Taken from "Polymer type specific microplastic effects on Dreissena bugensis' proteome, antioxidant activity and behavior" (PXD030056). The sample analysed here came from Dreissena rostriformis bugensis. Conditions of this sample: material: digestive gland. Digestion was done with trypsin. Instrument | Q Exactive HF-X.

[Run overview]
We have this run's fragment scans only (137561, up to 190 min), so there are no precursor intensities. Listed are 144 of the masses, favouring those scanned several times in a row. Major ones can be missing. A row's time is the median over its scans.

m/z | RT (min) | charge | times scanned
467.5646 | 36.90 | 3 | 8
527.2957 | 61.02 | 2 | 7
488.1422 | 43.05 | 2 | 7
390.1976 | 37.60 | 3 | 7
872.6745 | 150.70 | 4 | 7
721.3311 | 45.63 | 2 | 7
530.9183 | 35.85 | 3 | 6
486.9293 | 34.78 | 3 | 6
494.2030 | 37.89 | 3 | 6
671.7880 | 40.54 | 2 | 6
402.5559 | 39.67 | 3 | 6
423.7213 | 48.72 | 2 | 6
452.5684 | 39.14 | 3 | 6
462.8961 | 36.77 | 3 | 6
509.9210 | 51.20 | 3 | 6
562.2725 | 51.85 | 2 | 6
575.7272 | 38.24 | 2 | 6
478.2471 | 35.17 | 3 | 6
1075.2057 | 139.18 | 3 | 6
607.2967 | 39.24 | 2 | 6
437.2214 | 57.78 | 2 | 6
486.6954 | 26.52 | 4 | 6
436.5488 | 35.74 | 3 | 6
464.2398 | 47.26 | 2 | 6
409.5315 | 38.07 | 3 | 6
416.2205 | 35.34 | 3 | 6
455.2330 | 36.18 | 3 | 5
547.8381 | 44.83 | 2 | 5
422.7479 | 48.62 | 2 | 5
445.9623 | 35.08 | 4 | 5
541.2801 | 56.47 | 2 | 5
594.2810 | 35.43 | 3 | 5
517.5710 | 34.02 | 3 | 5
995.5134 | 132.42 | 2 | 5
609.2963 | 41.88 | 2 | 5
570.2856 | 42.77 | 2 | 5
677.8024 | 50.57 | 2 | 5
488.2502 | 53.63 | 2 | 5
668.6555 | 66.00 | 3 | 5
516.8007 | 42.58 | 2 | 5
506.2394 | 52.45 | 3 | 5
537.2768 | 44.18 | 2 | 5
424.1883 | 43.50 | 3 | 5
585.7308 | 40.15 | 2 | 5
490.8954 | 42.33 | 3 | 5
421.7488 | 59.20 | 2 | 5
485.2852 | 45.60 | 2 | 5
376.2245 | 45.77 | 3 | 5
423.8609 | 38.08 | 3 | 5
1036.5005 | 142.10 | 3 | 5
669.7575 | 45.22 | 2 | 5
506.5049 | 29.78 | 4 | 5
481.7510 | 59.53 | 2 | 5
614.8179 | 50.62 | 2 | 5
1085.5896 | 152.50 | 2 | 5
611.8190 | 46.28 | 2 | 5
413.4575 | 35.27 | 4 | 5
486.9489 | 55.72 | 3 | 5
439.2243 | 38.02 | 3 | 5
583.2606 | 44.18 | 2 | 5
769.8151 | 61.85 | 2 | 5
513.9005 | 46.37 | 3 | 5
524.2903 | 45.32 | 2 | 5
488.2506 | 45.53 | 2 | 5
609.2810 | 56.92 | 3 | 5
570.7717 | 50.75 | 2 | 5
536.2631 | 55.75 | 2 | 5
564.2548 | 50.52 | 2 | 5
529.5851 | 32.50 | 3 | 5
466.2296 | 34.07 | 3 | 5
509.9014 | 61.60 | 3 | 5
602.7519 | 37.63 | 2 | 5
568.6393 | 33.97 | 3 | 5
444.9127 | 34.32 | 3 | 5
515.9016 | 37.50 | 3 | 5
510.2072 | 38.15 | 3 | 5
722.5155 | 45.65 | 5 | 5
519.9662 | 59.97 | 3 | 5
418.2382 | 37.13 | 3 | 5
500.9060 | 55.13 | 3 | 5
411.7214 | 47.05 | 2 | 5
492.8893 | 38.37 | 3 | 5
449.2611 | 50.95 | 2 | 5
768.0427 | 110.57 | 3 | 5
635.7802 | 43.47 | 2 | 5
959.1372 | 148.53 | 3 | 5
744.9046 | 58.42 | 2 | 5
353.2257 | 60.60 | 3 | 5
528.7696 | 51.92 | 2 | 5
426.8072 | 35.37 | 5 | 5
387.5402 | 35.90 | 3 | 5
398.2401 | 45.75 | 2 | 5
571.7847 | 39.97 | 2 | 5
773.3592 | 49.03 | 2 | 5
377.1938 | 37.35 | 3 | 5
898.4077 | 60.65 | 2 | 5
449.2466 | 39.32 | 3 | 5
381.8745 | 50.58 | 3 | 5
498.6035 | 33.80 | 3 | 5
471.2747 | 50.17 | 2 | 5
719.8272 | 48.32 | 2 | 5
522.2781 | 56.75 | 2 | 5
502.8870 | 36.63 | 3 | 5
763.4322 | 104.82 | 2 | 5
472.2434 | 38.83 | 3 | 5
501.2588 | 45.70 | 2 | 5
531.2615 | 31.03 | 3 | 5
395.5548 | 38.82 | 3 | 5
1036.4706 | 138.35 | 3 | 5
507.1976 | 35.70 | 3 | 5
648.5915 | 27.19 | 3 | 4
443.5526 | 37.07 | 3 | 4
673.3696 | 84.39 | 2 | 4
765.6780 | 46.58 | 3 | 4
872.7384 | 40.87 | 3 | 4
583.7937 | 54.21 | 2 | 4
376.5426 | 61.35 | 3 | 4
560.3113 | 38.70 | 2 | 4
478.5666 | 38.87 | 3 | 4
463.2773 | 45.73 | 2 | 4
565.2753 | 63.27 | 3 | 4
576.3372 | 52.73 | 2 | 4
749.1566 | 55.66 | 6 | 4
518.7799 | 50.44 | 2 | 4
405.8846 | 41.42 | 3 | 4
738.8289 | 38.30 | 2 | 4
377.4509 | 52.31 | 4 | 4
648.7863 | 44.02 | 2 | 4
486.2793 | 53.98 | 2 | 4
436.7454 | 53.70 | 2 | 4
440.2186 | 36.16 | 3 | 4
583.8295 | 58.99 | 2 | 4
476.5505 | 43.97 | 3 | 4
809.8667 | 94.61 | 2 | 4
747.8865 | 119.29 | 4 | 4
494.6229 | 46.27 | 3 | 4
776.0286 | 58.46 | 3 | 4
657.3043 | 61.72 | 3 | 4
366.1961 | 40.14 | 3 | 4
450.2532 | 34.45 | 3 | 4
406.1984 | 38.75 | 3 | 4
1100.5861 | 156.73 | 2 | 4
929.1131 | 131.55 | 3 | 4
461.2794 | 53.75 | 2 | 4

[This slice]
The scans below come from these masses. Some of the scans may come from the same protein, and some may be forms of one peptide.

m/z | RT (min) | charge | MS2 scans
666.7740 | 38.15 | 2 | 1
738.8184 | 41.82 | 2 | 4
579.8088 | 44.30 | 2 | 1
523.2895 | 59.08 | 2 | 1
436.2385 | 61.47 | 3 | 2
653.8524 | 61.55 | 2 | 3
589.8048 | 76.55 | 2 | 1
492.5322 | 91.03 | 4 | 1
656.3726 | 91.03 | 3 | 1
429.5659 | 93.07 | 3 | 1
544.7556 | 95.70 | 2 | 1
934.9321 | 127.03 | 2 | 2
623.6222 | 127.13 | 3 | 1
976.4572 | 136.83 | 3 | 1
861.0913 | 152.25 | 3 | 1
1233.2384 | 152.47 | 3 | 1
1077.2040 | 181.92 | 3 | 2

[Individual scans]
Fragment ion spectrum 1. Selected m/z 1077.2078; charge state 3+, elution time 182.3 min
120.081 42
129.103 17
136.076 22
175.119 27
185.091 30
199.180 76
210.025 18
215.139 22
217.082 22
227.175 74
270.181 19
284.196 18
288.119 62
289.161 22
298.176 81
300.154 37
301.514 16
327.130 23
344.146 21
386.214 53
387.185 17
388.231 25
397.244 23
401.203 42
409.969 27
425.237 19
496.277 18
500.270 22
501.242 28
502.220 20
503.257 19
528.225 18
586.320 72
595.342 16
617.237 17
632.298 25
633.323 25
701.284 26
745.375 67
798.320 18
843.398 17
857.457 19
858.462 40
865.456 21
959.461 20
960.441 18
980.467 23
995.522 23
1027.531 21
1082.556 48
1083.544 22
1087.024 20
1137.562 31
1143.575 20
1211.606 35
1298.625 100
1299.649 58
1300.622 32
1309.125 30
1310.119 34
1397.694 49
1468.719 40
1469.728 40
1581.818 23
Matched peaks:
- imm. F, 120.081
- y1+, 175.119
- a2+, 199.180
- internal LT, 215.139
- internal TD, 217.082
- b2+, 227.175
- internal LAV, 284.196
- internal TDA, 288.119
- y2+, 289.161
- internal DDI, 344.146
- internal TDAV, 387.185
- y3+, 388.231
- internal LTDA, 401.203
- b4-H2O+, 425.237
- b5-H2O+, 496.277
- y4+, 503.257
- b6-H2O+, 595.342
- y5+, 632.298
- y6+, 745.375
- b8+, 843.398
- y7+, 858.462
- y8+, 995.522
- y9+, 1082.556
- y19++, 1087.024
- y20++, 1137.562
- y10+, 1211.606
- y11+, 1298.625
- b24++, 1299.649
- y23-NH3++, 1300.622
- y23++, 1309.125
- y12+, 1397.694
- y13+, 1468.719
- y13+ isotope, 1469.728
- y14+, 1581.818
Likeliest peptide: LLTDAVDDITTIDDFLAVSESHILEDVNR [99%]

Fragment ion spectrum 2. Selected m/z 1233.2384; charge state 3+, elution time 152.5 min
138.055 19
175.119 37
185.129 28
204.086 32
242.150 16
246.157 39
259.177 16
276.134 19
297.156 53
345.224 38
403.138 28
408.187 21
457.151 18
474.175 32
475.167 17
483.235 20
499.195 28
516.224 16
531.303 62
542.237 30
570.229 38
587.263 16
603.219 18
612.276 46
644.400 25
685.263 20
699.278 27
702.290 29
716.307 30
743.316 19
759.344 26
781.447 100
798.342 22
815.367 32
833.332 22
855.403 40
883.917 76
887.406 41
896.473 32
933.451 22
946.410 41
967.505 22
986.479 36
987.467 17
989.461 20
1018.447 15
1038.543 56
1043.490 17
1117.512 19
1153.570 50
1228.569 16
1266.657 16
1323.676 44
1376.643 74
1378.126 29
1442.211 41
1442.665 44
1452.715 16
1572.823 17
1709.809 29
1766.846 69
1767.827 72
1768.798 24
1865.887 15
Matched peaks: none
Likeliest peptide: none found

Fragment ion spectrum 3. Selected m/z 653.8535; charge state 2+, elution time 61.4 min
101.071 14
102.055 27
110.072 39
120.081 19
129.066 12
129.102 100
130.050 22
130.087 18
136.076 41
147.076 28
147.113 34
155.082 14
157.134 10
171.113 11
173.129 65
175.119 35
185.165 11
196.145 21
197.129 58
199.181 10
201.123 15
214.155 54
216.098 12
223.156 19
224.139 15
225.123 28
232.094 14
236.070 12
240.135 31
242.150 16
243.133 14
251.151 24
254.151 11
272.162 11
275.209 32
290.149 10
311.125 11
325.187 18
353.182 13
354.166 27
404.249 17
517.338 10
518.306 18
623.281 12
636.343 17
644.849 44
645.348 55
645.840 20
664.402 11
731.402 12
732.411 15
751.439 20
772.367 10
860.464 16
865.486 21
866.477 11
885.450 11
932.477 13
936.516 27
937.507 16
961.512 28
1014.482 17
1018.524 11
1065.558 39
Matched peaks:
- a1+, 101.071
- imm. E, 102.055
- imm. F, 120.081
- y1-H2O+, 129.102
- y1-NH3+, 130.087
- y1+, 147.113
- a2+, 214.155
- b2-H2O+, 224.139
- b2-NH3+, 225.123
- b2+, 242.150
- y2+, 275.209
- b3-H2O+, 353.182
- b3-NH3+, 354.166
- y3+, 404.249
- y4+, 517.338
- precursor-H2O++, 644.849
- precursor-NH3++, 645.348
- y5+, 664.402
- y6+, 751.439
- b7-H2O+, 772.367
- y7+, 865.486
- b8-H2O+, 885.450
- y8+, 936.516
- b9-H2O+, 1014.482
- y9+, 1065.558
Likeliest peptide: QLEANSFLEKK [99%]

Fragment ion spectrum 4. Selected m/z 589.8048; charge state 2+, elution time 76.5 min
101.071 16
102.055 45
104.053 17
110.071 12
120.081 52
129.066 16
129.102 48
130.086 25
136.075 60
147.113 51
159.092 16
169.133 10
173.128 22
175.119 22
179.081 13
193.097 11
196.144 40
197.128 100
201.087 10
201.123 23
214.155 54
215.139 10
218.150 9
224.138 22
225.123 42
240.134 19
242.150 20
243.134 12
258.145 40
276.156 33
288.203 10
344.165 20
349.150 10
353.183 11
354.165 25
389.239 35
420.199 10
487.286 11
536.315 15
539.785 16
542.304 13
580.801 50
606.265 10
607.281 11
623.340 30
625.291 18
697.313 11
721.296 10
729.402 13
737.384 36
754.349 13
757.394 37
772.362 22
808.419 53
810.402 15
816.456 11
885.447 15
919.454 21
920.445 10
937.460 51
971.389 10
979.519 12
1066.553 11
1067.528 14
Relative to scan 3, the neutral mass is about 128.10 Da lighter. Recurring here: that scan's b2+ and y1+. Shifted by that mass: scan 3's y3+ to 276.156 (y2+ here), y4+ to 389.239 (y3+ here), y6+ to 623.340 (y5+ here), y7+ to 737.384 (y6+ here), y8+ to 808.419 (y7+ here).
Matched peaks:
- a1+, 101.071
- imm. E, 102.055
- imm. F, 120.081
- y1-H2O+, 129.102
- y1-NH3+, 130.086
- y1+, 147.113
- internal EA, 201.087
- a2+, 214.155
- internal LE-CO, 215.139
- b2-H2O+, 224.138
- b2-NH3+, 225.123
- b2+, 242.150
- internal LE, 243.134
- y2-H2O+, 258.145
- y2+, 276.156
- internal NSF, 349.150
- b3-H2O+, 353.183
- b3-NH3+, 354.165
- y3+, 389.239
- precursor-H2O++, 580.801
- y5+, 623.340
- b6-H2O+, 625.291
- y6+, 737.384
- b7-H2O+, 772.362
- y7+, 808.419
- b8-H2O+, 885.447
- y8-H2O+, 919.454
- y8+, 937.460
Likeliest peptide: QLEANSFLEK [99%]

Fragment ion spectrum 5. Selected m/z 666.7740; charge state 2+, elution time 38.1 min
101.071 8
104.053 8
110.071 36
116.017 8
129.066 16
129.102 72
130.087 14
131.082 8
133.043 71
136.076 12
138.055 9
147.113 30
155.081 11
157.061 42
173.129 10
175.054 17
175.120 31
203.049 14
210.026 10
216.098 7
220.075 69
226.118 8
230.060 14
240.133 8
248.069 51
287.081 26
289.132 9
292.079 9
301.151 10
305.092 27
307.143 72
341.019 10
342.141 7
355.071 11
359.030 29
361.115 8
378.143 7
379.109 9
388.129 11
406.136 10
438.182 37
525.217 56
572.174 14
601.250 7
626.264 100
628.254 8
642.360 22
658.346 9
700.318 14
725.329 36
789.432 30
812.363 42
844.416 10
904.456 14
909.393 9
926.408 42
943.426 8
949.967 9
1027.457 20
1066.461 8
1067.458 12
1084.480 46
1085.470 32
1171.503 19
Matched peaks:
- imm. H, 110.071
- imm. C(cam), 133.043
- y1+, 175.120
- y4+, 601.250
- y5+, 700.318
- y7-NH3+, 926.408
- y7+, 943.426
Likeliest peptide: GC(cam)GNGWVC(cam)EHR at M+1 [50%]; IC(cam)HHSGDSMC(cam)K at M+1 [10%]
More than one peptide fits the precursor and some of the fragments.

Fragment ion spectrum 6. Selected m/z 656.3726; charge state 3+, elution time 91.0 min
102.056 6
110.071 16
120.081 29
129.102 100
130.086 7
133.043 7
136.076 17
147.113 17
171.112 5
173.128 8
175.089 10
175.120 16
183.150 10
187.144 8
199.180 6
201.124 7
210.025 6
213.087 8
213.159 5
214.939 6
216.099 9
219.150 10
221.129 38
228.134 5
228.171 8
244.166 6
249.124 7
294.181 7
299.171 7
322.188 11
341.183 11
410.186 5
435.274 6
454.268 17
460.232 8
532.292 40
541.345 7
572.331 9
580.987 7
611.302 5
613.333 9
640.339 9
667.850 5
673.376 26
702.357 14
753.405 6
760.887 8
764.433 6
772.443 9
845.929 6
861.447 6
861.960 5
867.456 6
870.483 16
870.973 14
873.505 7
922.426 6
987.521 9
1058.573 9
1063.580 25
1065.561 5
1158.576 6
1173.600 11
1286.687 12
Matched peaks:
- imm. H, 110.071
- imm. F, 120.081
- y1+, 175.120
- b2+, 228.171
- y2+, 322.188
- internal PDK, 341.183
- y3+, 435.274
- internal PDKL, 454.268
- y4+, 572.331
- y5+, 673.376
- y13++, 764.433
- y6+, 772.443
- y15-NH3++, 861.960
- y15++, 870.483
- y7+, 873.505
- y8+, 987.521
- y9+, 1058.573
- y10+, 1173.600
- y11+, 1286.687
Likeliest peptide: KVPDKLLDANTVTHLFR [99%]

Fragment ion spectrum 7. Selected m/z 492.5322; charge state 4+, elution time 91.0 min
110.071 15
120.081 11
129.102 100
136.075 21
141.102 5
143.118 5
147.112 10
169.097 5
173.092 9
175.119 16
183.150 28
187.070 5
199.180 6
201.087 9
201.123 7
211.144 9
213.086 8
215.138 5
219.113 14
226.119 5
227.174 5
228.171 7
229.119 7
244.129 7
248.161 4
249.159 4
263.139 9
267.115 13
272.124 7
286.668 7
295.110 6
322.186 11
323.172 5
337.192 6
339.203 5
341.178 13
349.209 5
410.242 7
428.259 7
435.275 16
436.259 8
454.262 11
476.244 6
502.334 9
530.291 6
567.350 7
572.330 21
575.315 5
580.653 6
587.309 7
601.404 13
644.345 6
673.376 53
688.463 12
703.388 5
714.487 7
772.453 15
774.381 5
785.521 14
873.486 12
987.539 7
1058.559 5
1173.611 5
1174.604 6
The same neutral mass as scan 6, at another charge and at about the same time. Recurring here: that scan's y3+, y4+, y5+, y6+, y7+, y8+, y9+ and y10+.
Matched peaks:
- imm. H, 110.071
- imm. F, 120.081
- y1+, 175.119
- b2-NH3+, 211.144
- b2+, 228.171
- y4++, 286.668
- y2+, 322.186
- y5++, 337.192
- y3+, 435.275
- internal PDKLL, 567.350
- y4+, 572.330
- y15+++, 580.653
- y10++, 587.309
- y5+, 673.376
- y6+, 772.453
- y7+, 873.486
- y8+, 987.539
- y9+, 1058.559
- y10+, 1173.611
- y10+ isotope, 1174.604
Likeliest peptide: KVPDKLLDANTVTHLFR [99%]

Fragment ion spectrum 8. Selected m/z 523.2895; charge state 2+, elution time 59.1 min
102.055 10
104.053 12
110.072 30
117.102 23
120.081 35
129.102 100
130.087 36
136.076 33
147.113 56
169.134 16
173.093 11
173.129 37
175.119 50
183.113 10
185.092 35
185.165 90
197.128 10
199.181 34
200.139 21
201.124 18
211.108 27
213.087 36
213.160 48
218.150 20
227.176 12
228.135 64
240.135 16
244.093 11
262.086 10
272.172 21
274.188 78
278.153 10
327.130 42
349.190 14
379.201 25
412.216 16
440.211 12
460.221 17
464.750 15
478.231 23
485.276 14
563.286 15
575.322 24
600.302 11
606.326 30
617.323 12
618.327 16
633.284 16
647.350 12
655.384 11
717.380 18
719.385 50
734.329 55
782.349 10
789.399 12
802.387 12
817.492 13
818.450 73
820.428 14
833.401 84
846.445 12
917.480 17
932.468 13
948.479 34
Matched peaks:
- imm. M, 104.053
- y1-H2O+, 129.102
- y1-NH3+, 130.087
- y1+, 147.113
- a2+, 200.139
- b2-NH3+, 211.108
- b2+, 228.135
- y2+, 278.153
- y3+, 379.201
- y9-H2O++, 464.750
- y5+, 575.322
- y8+, 818.450
Likeliest peptide: VQVGSPVTMK [99%]

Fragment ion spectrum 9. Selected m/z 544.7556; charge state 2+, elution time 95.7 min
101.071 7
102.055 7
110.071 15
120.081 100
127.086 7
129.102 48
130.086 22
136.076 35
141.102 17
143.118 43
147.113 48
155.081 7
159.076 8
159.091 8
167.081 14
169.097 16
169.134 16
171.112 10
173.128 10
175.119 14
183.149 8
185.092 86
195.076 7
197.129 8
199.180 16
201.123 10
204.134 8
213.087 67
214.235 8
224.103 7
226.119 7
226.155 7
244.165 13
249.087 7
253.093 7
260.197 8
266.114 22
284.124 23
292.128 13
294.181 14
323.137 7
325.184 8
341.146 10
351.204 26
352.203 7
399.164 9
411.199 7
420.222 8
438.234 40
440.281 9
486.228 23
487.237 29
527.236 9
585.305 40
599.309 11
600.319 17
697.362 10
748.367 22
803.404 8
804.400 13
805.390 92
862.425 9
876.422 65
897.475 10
Matched peaks:
- imm. F, 120.081
- y1-H2O+, 129.102
- y1-NH3+, 130.086
- imm. Y, 136.076
- internal PA-CO, 141.102
- y1+, 147.113
- internal PA, 169.097
- a2+, 185.092
- b2-H2O+, 195.076
- b2+, 213.087
- internal PAG, 226.119
- b3-H2O+, 266.114
- b3+, 284.124
- internal AGY, 292.128
- y2+, 294.181
- b4-H2O+, 323.137
- b4+, 341.146
- y3+, 351.204
- y4-H2O+, 420.222
- y4+, 438.234
- y9++, 487.237
- y5+, 585.305
- y6+, 748.367
- y7+, 805.390
- y8+, 876.422
Likeliest peptide: DPAGYFSGFK [99%]

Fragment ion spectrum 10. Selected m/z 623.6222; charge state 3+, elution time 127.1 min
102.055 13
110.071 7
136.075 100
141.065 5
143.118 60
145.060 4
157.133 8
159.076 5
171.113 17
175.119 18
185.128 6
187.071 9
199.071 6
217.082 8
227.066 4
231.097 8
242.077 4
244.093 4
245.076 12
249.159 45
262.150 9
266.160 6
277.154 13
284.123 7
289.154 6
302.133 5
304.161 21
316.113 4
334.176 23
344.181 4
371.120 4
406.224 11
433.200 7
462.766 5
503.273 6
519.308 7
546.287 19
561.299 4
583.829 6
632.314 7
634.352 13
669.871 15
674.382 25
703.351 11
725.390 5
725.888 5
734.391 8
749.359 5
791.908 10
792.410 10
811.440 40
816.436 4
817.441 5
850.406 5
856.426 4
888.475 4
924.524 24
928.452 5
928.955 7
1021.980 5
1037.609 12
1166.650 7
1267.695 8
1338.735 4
Matched peaks:
- imm. E, 102.055
- y1+, 175.119
- y2+, 262.150
- b3+, 344.181
- y5+, 561.299
- y7+, 749.359
- y8+, 850.406
Likeliest peptide: LTEDIGC(cam)VMTGMIADSR [90%]
Further peaks fit a co-eluting peptide: AVC(cam)MLSNTTAIAEAWAR (3+, m/z 622.31): b2+ 171.113, y4+ 503.273, y5+ 632.314, y6+ 703.351, y7+ 816.436

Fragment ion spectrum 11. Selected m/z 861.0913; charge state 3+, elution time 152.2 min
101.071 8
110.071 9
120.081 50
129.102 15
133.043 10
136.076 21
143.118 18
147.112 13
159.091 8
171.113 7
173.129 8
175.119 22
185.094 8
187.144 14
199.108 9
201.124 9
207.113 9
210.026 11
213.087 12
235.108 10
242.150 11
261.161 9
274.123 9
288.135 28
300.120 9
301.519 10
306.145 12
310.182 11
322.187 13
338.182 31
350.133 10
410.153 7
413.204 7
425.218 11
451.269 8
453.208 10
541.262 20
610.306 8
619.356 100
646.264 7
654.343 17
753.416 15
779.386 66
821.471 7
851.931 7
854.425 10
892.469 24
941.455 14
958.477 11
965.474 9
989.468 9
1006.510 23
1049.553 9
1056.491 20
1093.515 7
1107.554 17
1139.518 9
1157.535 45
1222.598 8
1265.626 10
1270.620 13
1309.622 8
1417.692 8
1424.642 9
Matched peaks:
- imm. Q, 101.071
- imm. F, 120.081
- imm. C(cam), 133.043
- imm. Y, 136.076
- a2+, 143.118
- b2+, 171.113
- internal SL-CO, 173.129
- y1+, 175.119
- internal PD-CO, 185.094
- internal SL, 201.124
- internal SF-CO, 207.113
- internal PD, 213.087
- internal SF, 235.108
- internal LQ, 242.150
- internal LC(cam), 274.123
- internal PDS, 300.120
- y5++, 310.182
- y2+, 338.182
- internal SFD, 350.133
- internal IPDS, 413.204
- y3+, 451.269
- internal PDSLQ, 541.262
- y5+, 619.356
- internal PDSLQL, 654.343
- y6+, 779.386
- y7+, 892.469
- y8+, 1006.510
- y9+, 1107.554
- y10+, 1222.598
- y11+, 1309.622
- y12+, 1424.642
Likeliest peptide: GIPDSLQLVSFDSDTNLC(cam)PAIYR [99%]

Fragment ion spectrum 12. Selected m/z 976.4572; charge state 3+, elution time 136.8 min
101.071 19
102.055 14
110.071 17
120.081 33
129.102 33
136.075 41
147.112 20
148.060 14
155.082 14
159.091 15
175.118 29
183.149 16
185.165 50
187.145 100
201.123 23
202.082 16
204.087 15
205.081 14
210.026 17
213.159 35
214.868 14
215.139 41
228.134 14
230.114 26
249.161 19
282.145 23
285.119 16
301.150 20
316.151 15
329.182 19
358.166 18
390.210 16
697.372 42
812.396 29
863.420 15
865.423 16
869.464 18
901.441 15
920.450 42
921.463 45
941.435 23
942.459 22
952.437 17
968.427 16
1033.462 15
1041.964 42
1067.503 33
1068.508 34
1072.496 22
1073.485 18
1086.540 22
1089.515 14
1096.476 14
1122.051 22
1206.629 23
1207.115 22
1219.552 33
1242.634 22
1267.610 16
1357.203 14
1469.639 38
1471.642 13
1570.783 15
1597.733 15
Matched peaks:
- imm. Q, 101.071
- imm. E, 102.055
- imm. H, 110.071
- imm. F, 120.081
- imm. Y, 136.075
- imm. W, 159.091
- y1+, 175.118
- a2+, 187.145
- b2+, 215.139
- internal TVD, 316.151
- b3+, 329.182
- y3+, 390.210
- y6+, 697.372
- y7+, 812.396
- y8+, 941.435
- y17-NH3++, 1033.462
- y17++, 1041.964
- y9+, 1072.496
- y18-H2O++, 1089.515
- y10+, 1219.552
- y12+, 1469.639
- y13+, 1597.733
Likeliest peptide: TINSTVDLPTTWQSYFMEDGHLTNR at M+1 [95%]; TIN(deam)STVDLPTTWQSYFMEDGHLTNR [5%]
Either deamidation, or the instrument picked a heavier isotope.

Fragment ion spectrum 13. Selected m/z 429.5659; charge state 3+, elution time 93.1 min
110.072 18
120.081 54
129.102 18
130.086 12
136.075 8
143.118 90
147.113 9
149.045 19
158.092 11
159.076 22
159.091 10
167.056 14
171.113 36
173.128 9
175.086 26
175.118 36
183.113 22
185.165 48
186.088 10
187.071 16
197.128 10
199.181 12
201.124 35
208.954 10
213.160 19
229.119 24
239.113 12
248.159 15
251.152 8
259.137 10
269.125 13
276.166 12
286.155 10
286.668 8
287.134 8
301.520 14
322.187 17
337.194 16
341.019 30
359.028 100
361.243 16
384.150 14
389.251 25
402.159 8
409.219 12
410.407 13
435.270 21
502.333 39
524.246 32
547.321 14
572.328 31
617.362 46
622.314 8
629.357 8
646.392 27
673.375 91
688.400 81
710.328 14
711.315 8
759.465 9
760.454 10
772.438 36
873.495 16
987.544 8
Compared with scan 6, the neutral mass is about 680.42 Da lighter. Shared peaks include scan 6's y1+, y2+, y3+, y4+, y5+, y6+ and y7+.
Matched peaks:
- imm. H, 110.072
- imm. F, 120.081
- y1-NH3+, 158.092
- y1+, 175.118
- a2+, 201.124
- b2+, 229.119
- internal ANT-H2O, 269.125
- y4++, 286.668
- internal ANT, 287.134
- y2+, 322.187
- y5++, 337.194
- internal DANT, 402.159
- y3+, 435.270
- y4+, 572.328
- y5+, 673.375
- y6+, 772.438
- y7+, 873.495
- y8+, 987.544
Likeliest peptide: LDANTVTHLFR [99%]

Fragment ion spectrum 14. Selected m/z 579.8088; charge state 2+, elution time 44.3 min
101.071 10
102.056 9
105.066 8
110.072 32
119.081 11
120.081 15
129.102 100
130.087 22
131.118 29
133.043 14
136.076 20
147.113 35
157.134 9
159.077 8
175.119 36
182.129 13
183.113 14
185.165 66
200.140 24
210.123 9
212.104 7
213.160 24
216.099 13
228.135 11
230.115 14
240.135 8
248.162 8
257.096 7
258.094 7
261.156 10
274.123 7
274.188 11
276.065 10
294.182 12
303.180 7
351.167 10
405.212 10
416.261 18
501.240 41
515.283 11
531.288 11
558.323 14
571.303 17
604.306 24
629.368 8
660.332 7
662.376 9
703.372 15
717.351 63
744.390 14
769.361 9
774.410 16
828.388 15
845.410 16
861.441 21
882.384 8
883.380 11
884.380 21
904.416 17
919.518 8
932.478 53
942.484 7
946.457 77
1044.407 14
Matched peaks:
- imm. Q, 101.071
- imm. E, 102.056
- y1+, 175.119
- a2+, 185.165
- b2+, 213.160
- y2+, 303.180
- y3+, 416.261
- y4+, 531.288
- y5+, 660.332
- y6+, 717.351
- y7-NH3+, 828.388
- y7+, 845.410
- y8+, 946.457
Likeliest peptide: VITQGEDIQR [99%]
Further peaks fit a co-eluting peptide: QVASAVSNEVR (2+, m/z 580.31): b2+ 228.135, y2+ 274.188, y5+ 604.306, y6+ 703.372, y7+ 774.410, y8+ 861.441, y9+ 932.478

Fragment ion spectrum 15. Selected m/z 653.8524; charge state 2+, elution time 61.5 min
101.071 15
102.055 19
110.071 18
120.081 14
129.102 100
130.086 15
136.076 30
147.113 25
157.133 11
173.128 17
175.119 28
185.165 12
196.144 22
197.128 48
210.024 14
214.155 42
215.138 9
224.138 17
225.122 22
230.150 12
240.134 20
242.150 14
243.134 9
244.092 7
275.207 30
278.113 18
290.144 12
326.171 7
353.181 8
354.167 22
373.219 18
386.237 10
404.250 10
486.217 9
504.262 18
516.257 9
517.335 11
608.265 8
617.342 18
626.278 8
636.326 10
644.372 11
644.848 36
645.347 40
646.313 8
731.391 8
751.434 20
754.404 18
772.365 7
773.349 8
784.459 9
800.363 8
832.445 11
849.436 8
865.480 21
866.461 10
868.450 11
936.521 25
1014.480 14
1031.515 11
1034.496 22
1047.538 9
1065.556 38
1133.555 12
Same precursor as scan 3 and at about the same time. Shared peaks include scan 3's y1+, y2+, y3+, y4+, y6+, y7+, y8+ and y9+.
Matched peaks:
- a1+, 101.071
- imm. E, 102.055
- imm. F, 120.081
- y1-H2O+, 129.102
- y1-NH3+, 130.086
- y1+, 147.113
- a2+, 214.155
- internal LE-CO, 215.138
- b2-H2O+, 224.138
- b2-NH3+, 225.122
- b2+, 242.150
- internal LE, 243.134
- y2+, 275.207
- b3-H2O+, 353.181
- b3-NH3+, 354.167
- y3-H2O+, 386.237
- y3+, 404.250
- y4+, 517.335
- b6-NH3+, 626.278
- precursor-H2O++, 644.848
- precursor-H2O++ isotope, 645.347
- y6+, 751.434
- b7-H2O+, 772.365
- b7-NH3+, 773.349
- y7+, 865.480
- y8+, 936.521
- b9-H2O+, 1014.480
- y9-H2O+, 1047.538
- y9+, 1065.556
Likeliest peptide: QLEANSFLEKK [99%]

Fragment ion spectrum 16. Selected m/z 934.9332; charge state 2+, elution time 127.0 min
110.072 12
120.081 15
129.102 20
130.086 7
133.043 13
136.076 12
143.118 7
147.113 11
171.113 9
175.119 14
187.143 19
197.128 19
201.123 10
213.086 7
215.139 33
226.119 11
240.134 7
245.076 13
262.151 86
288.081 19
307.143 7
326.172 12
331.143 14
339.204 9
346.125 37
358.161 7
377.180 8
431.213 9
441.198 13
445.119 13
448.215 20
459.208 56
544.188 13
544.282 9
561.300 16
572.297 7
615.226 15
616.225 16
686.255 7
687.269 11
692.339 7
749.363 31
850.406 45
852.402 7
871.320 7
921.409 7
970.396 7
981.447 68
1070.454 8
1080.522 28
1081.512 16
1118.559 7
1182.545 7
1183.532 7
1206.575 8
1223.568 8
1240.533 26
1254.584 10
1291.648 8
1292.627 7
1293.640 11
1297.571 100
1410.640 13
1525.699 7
Same neutral mass as scan 10, at another charge and at about the same time. The peaks in common include scan 10's y1+, y2+, y5+, y7+ and y8+.
Matched peaks:
- imm. C(cam), 133.043
- internal IG-CO, 143.118
- internal IG, 171.113
- y1+, 175.119
- a2+, 187.143
- b2-H2O+, 197.128
- b2+, 215.139
- internal ED, 245.076
- y2+, 262.151
- b3-H2O+, 326.172
- internal IGC(cam), 331.143
- internal TED, 346.125
- internal EDI, 358.161
- y3+, 377.180
- a4+, 431.213
- b4-H2O+, 441.198
- y4+, 448.215
- b4+, 459.208
- y5+, 561.300
- b5+, 572.297
- y6+, 692.339
- y7+, 749.363
- y8+, 850.406
- y9+, 981.447
- y10+, 1080.522
- y11+, 1240.533
- y12+, 1297.571
- y13+, 1410.640
- y14+, 1525.699
Likeliest peptide: LTEDIGC(cam)VMTGMIADSR [99%]

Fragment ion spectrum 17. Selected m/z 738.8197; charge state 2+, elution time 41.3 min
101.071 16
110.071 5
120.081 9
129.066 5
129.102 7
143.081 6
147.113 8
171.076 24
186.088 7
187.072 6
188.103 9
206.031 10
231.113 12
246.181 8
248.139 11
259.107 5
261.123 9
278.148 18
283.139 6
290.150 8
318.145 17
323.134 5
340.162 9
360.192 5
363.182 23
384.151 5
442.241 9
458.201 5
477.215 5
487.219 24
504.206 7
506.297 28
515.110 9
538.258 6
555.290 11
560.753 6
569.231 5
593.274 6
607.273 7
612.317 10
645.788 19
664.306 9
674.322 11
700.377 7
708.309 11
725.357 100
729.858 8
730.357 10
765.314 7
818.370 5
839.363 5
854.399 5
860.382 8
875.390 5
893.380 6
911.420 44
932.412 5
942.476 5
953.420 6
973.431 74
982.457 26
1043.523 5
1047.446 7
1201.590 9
Matched peaks: none
Likeliest peptide: no reliable match

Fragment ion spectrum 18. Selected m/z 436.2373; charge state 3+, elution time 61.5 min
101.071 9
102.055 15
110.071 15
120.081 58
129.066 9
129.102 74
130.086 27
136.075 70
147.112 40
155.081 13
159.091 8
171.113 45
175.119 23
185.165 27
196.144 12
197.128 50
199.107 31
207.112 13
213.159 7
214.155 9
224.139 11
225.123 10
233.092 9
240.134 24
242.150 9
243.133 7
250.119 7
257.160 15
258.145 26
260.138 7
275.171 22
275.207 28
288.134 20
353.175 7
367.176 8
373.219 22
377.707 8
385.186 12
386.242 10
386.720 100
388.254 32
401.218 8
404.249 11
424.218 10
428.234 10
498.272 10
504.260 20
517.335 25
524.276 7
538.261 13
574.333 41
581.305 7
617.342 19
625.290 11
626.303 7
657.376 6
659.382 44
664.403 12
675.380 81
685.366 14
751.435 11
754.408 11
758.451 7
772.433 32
The same neutral mass as scan 15, in a different charge state and at about the same time. Shared peaks include that scan's b2+, y1+, y2+, y3+, y4+ and y6+.
Matched peaks:
- a1+, 101.071
- imm. E, 102.055
- imm. F, 120.081
- y1-H2O+, 129.102
- y1-NH3+, 130.086
- y1+, 147.112
- a2+, 214.155
- b2-H2O+, 224.139
- b2-NH3+, 225.123
- b2+, 242.150
- y2+, 275.207
- y3-H2O+, 386.242
- y3+, 404.249
- b4-H2O+, 424.218
- y4+, 517.335
- y9-H2O++, 524.276
- b5-H2O+, 538.261
- y10-NH3++, 581.305
- b6-H2O+, 625.290
- y5+, 664.403
- y6+, 751.435
Likeliest peptide: QLEANSFLEKK [99%]

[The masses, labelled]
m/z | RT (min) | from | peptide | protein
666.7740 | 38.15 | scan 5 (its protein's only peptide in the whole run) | GC(cam)GNGWVC(cam)EHR at M+1 (only a guess) | Alpha-amylase (A0A9D4R3Q1), if the peptide is right (rests on one peptide)
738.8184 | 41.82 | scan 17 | unlabelled | -
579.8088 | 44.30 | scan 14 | VITQGEDIQR | Ciliogenesis-associated TTC17-interacting protein (A0A9D4HFI1)
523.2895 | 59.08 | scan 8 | VQVGSPVTMK | Ciliogenesis-associated TTC17-interacting protein (A0A9D4HFI1)
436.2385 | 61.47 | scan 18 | QLEANSFLEKK | Proteasome subunit alpha type (A0A9D4R1C7)
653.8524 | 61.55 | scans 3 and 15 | QLEANSFLEKK | Proteasome subunit alpha type (A0A9D4R1C7)
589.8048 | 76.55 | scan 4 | QLEANSFLEK | Proteasome subunit alpha type (A0A9D4R1C7)
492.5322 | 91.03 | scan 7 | KVPDKLLDANTVTHLFR | Proteasome subunit alpha type (A0A9D4R1C7)
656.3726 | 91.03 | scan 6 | KVPDKLLDANTVTHLFR | Proteasome subunit alpha type (A0A9D4R1C7)
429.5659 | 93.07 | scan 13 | LDANTVTHLFR | Proteasome subunit alpha type (A0A9D4R1C7)
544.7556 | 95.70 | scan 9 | DPAGYFSGFK | Proteasome subunit alpha type (A0A9D4R1C7)
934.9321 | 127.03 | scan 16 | LTEDIGC(cam)VMTGMIADSR | Proteasome subunit alpha type (A0A9D4R1C7)
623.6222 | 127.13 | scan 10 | LTEDIGC(cam)VMTGMIADSR | Proteasome subunit alpha type (A0A9D4R1C7)
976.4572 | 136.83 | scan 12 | TINSTVDLPTTWQSYFMEDGHLTNR at M+1 | Ciliogenesis-associated TTC17-interacting protein (A0A9D4HFI1)
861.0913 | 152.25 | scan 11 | GIPDSLQLVSFDSDTNLC(cam)PAIYR | Ciliogenesis-associated TTC17-interacting protein (A0A9D4HFI1)
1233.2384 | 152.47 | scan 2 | unlabelled | -
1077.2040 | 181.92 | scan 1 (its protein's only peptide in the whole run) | LLTDAVDDITTIDDFLAVSESHILEDVNR | Catenin alpha (A0A9D3YSV7) (rests on one peptide)

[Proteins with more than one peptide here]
- Scans 3, 4, 6, 7, 9, 10, 13, 15, 16 and 18: 6 peptides of Proteasome subunit alpha type (DPMN_093928, A0A9D4R1C7, Dreissena polymorpha). These scans cover residues 55-88, 155-164 and 172-182 of its 209 residues.
- Scans 8, 11, 12 and 14: 4 peptides of Ciliogenesis-associated TTC17-interacting protein (DPMN_058456, A0A9D4HFI1, Dreissena polymorpha). These scans cover residues 143-152, 182-204 and 226-260 of its 383 residues.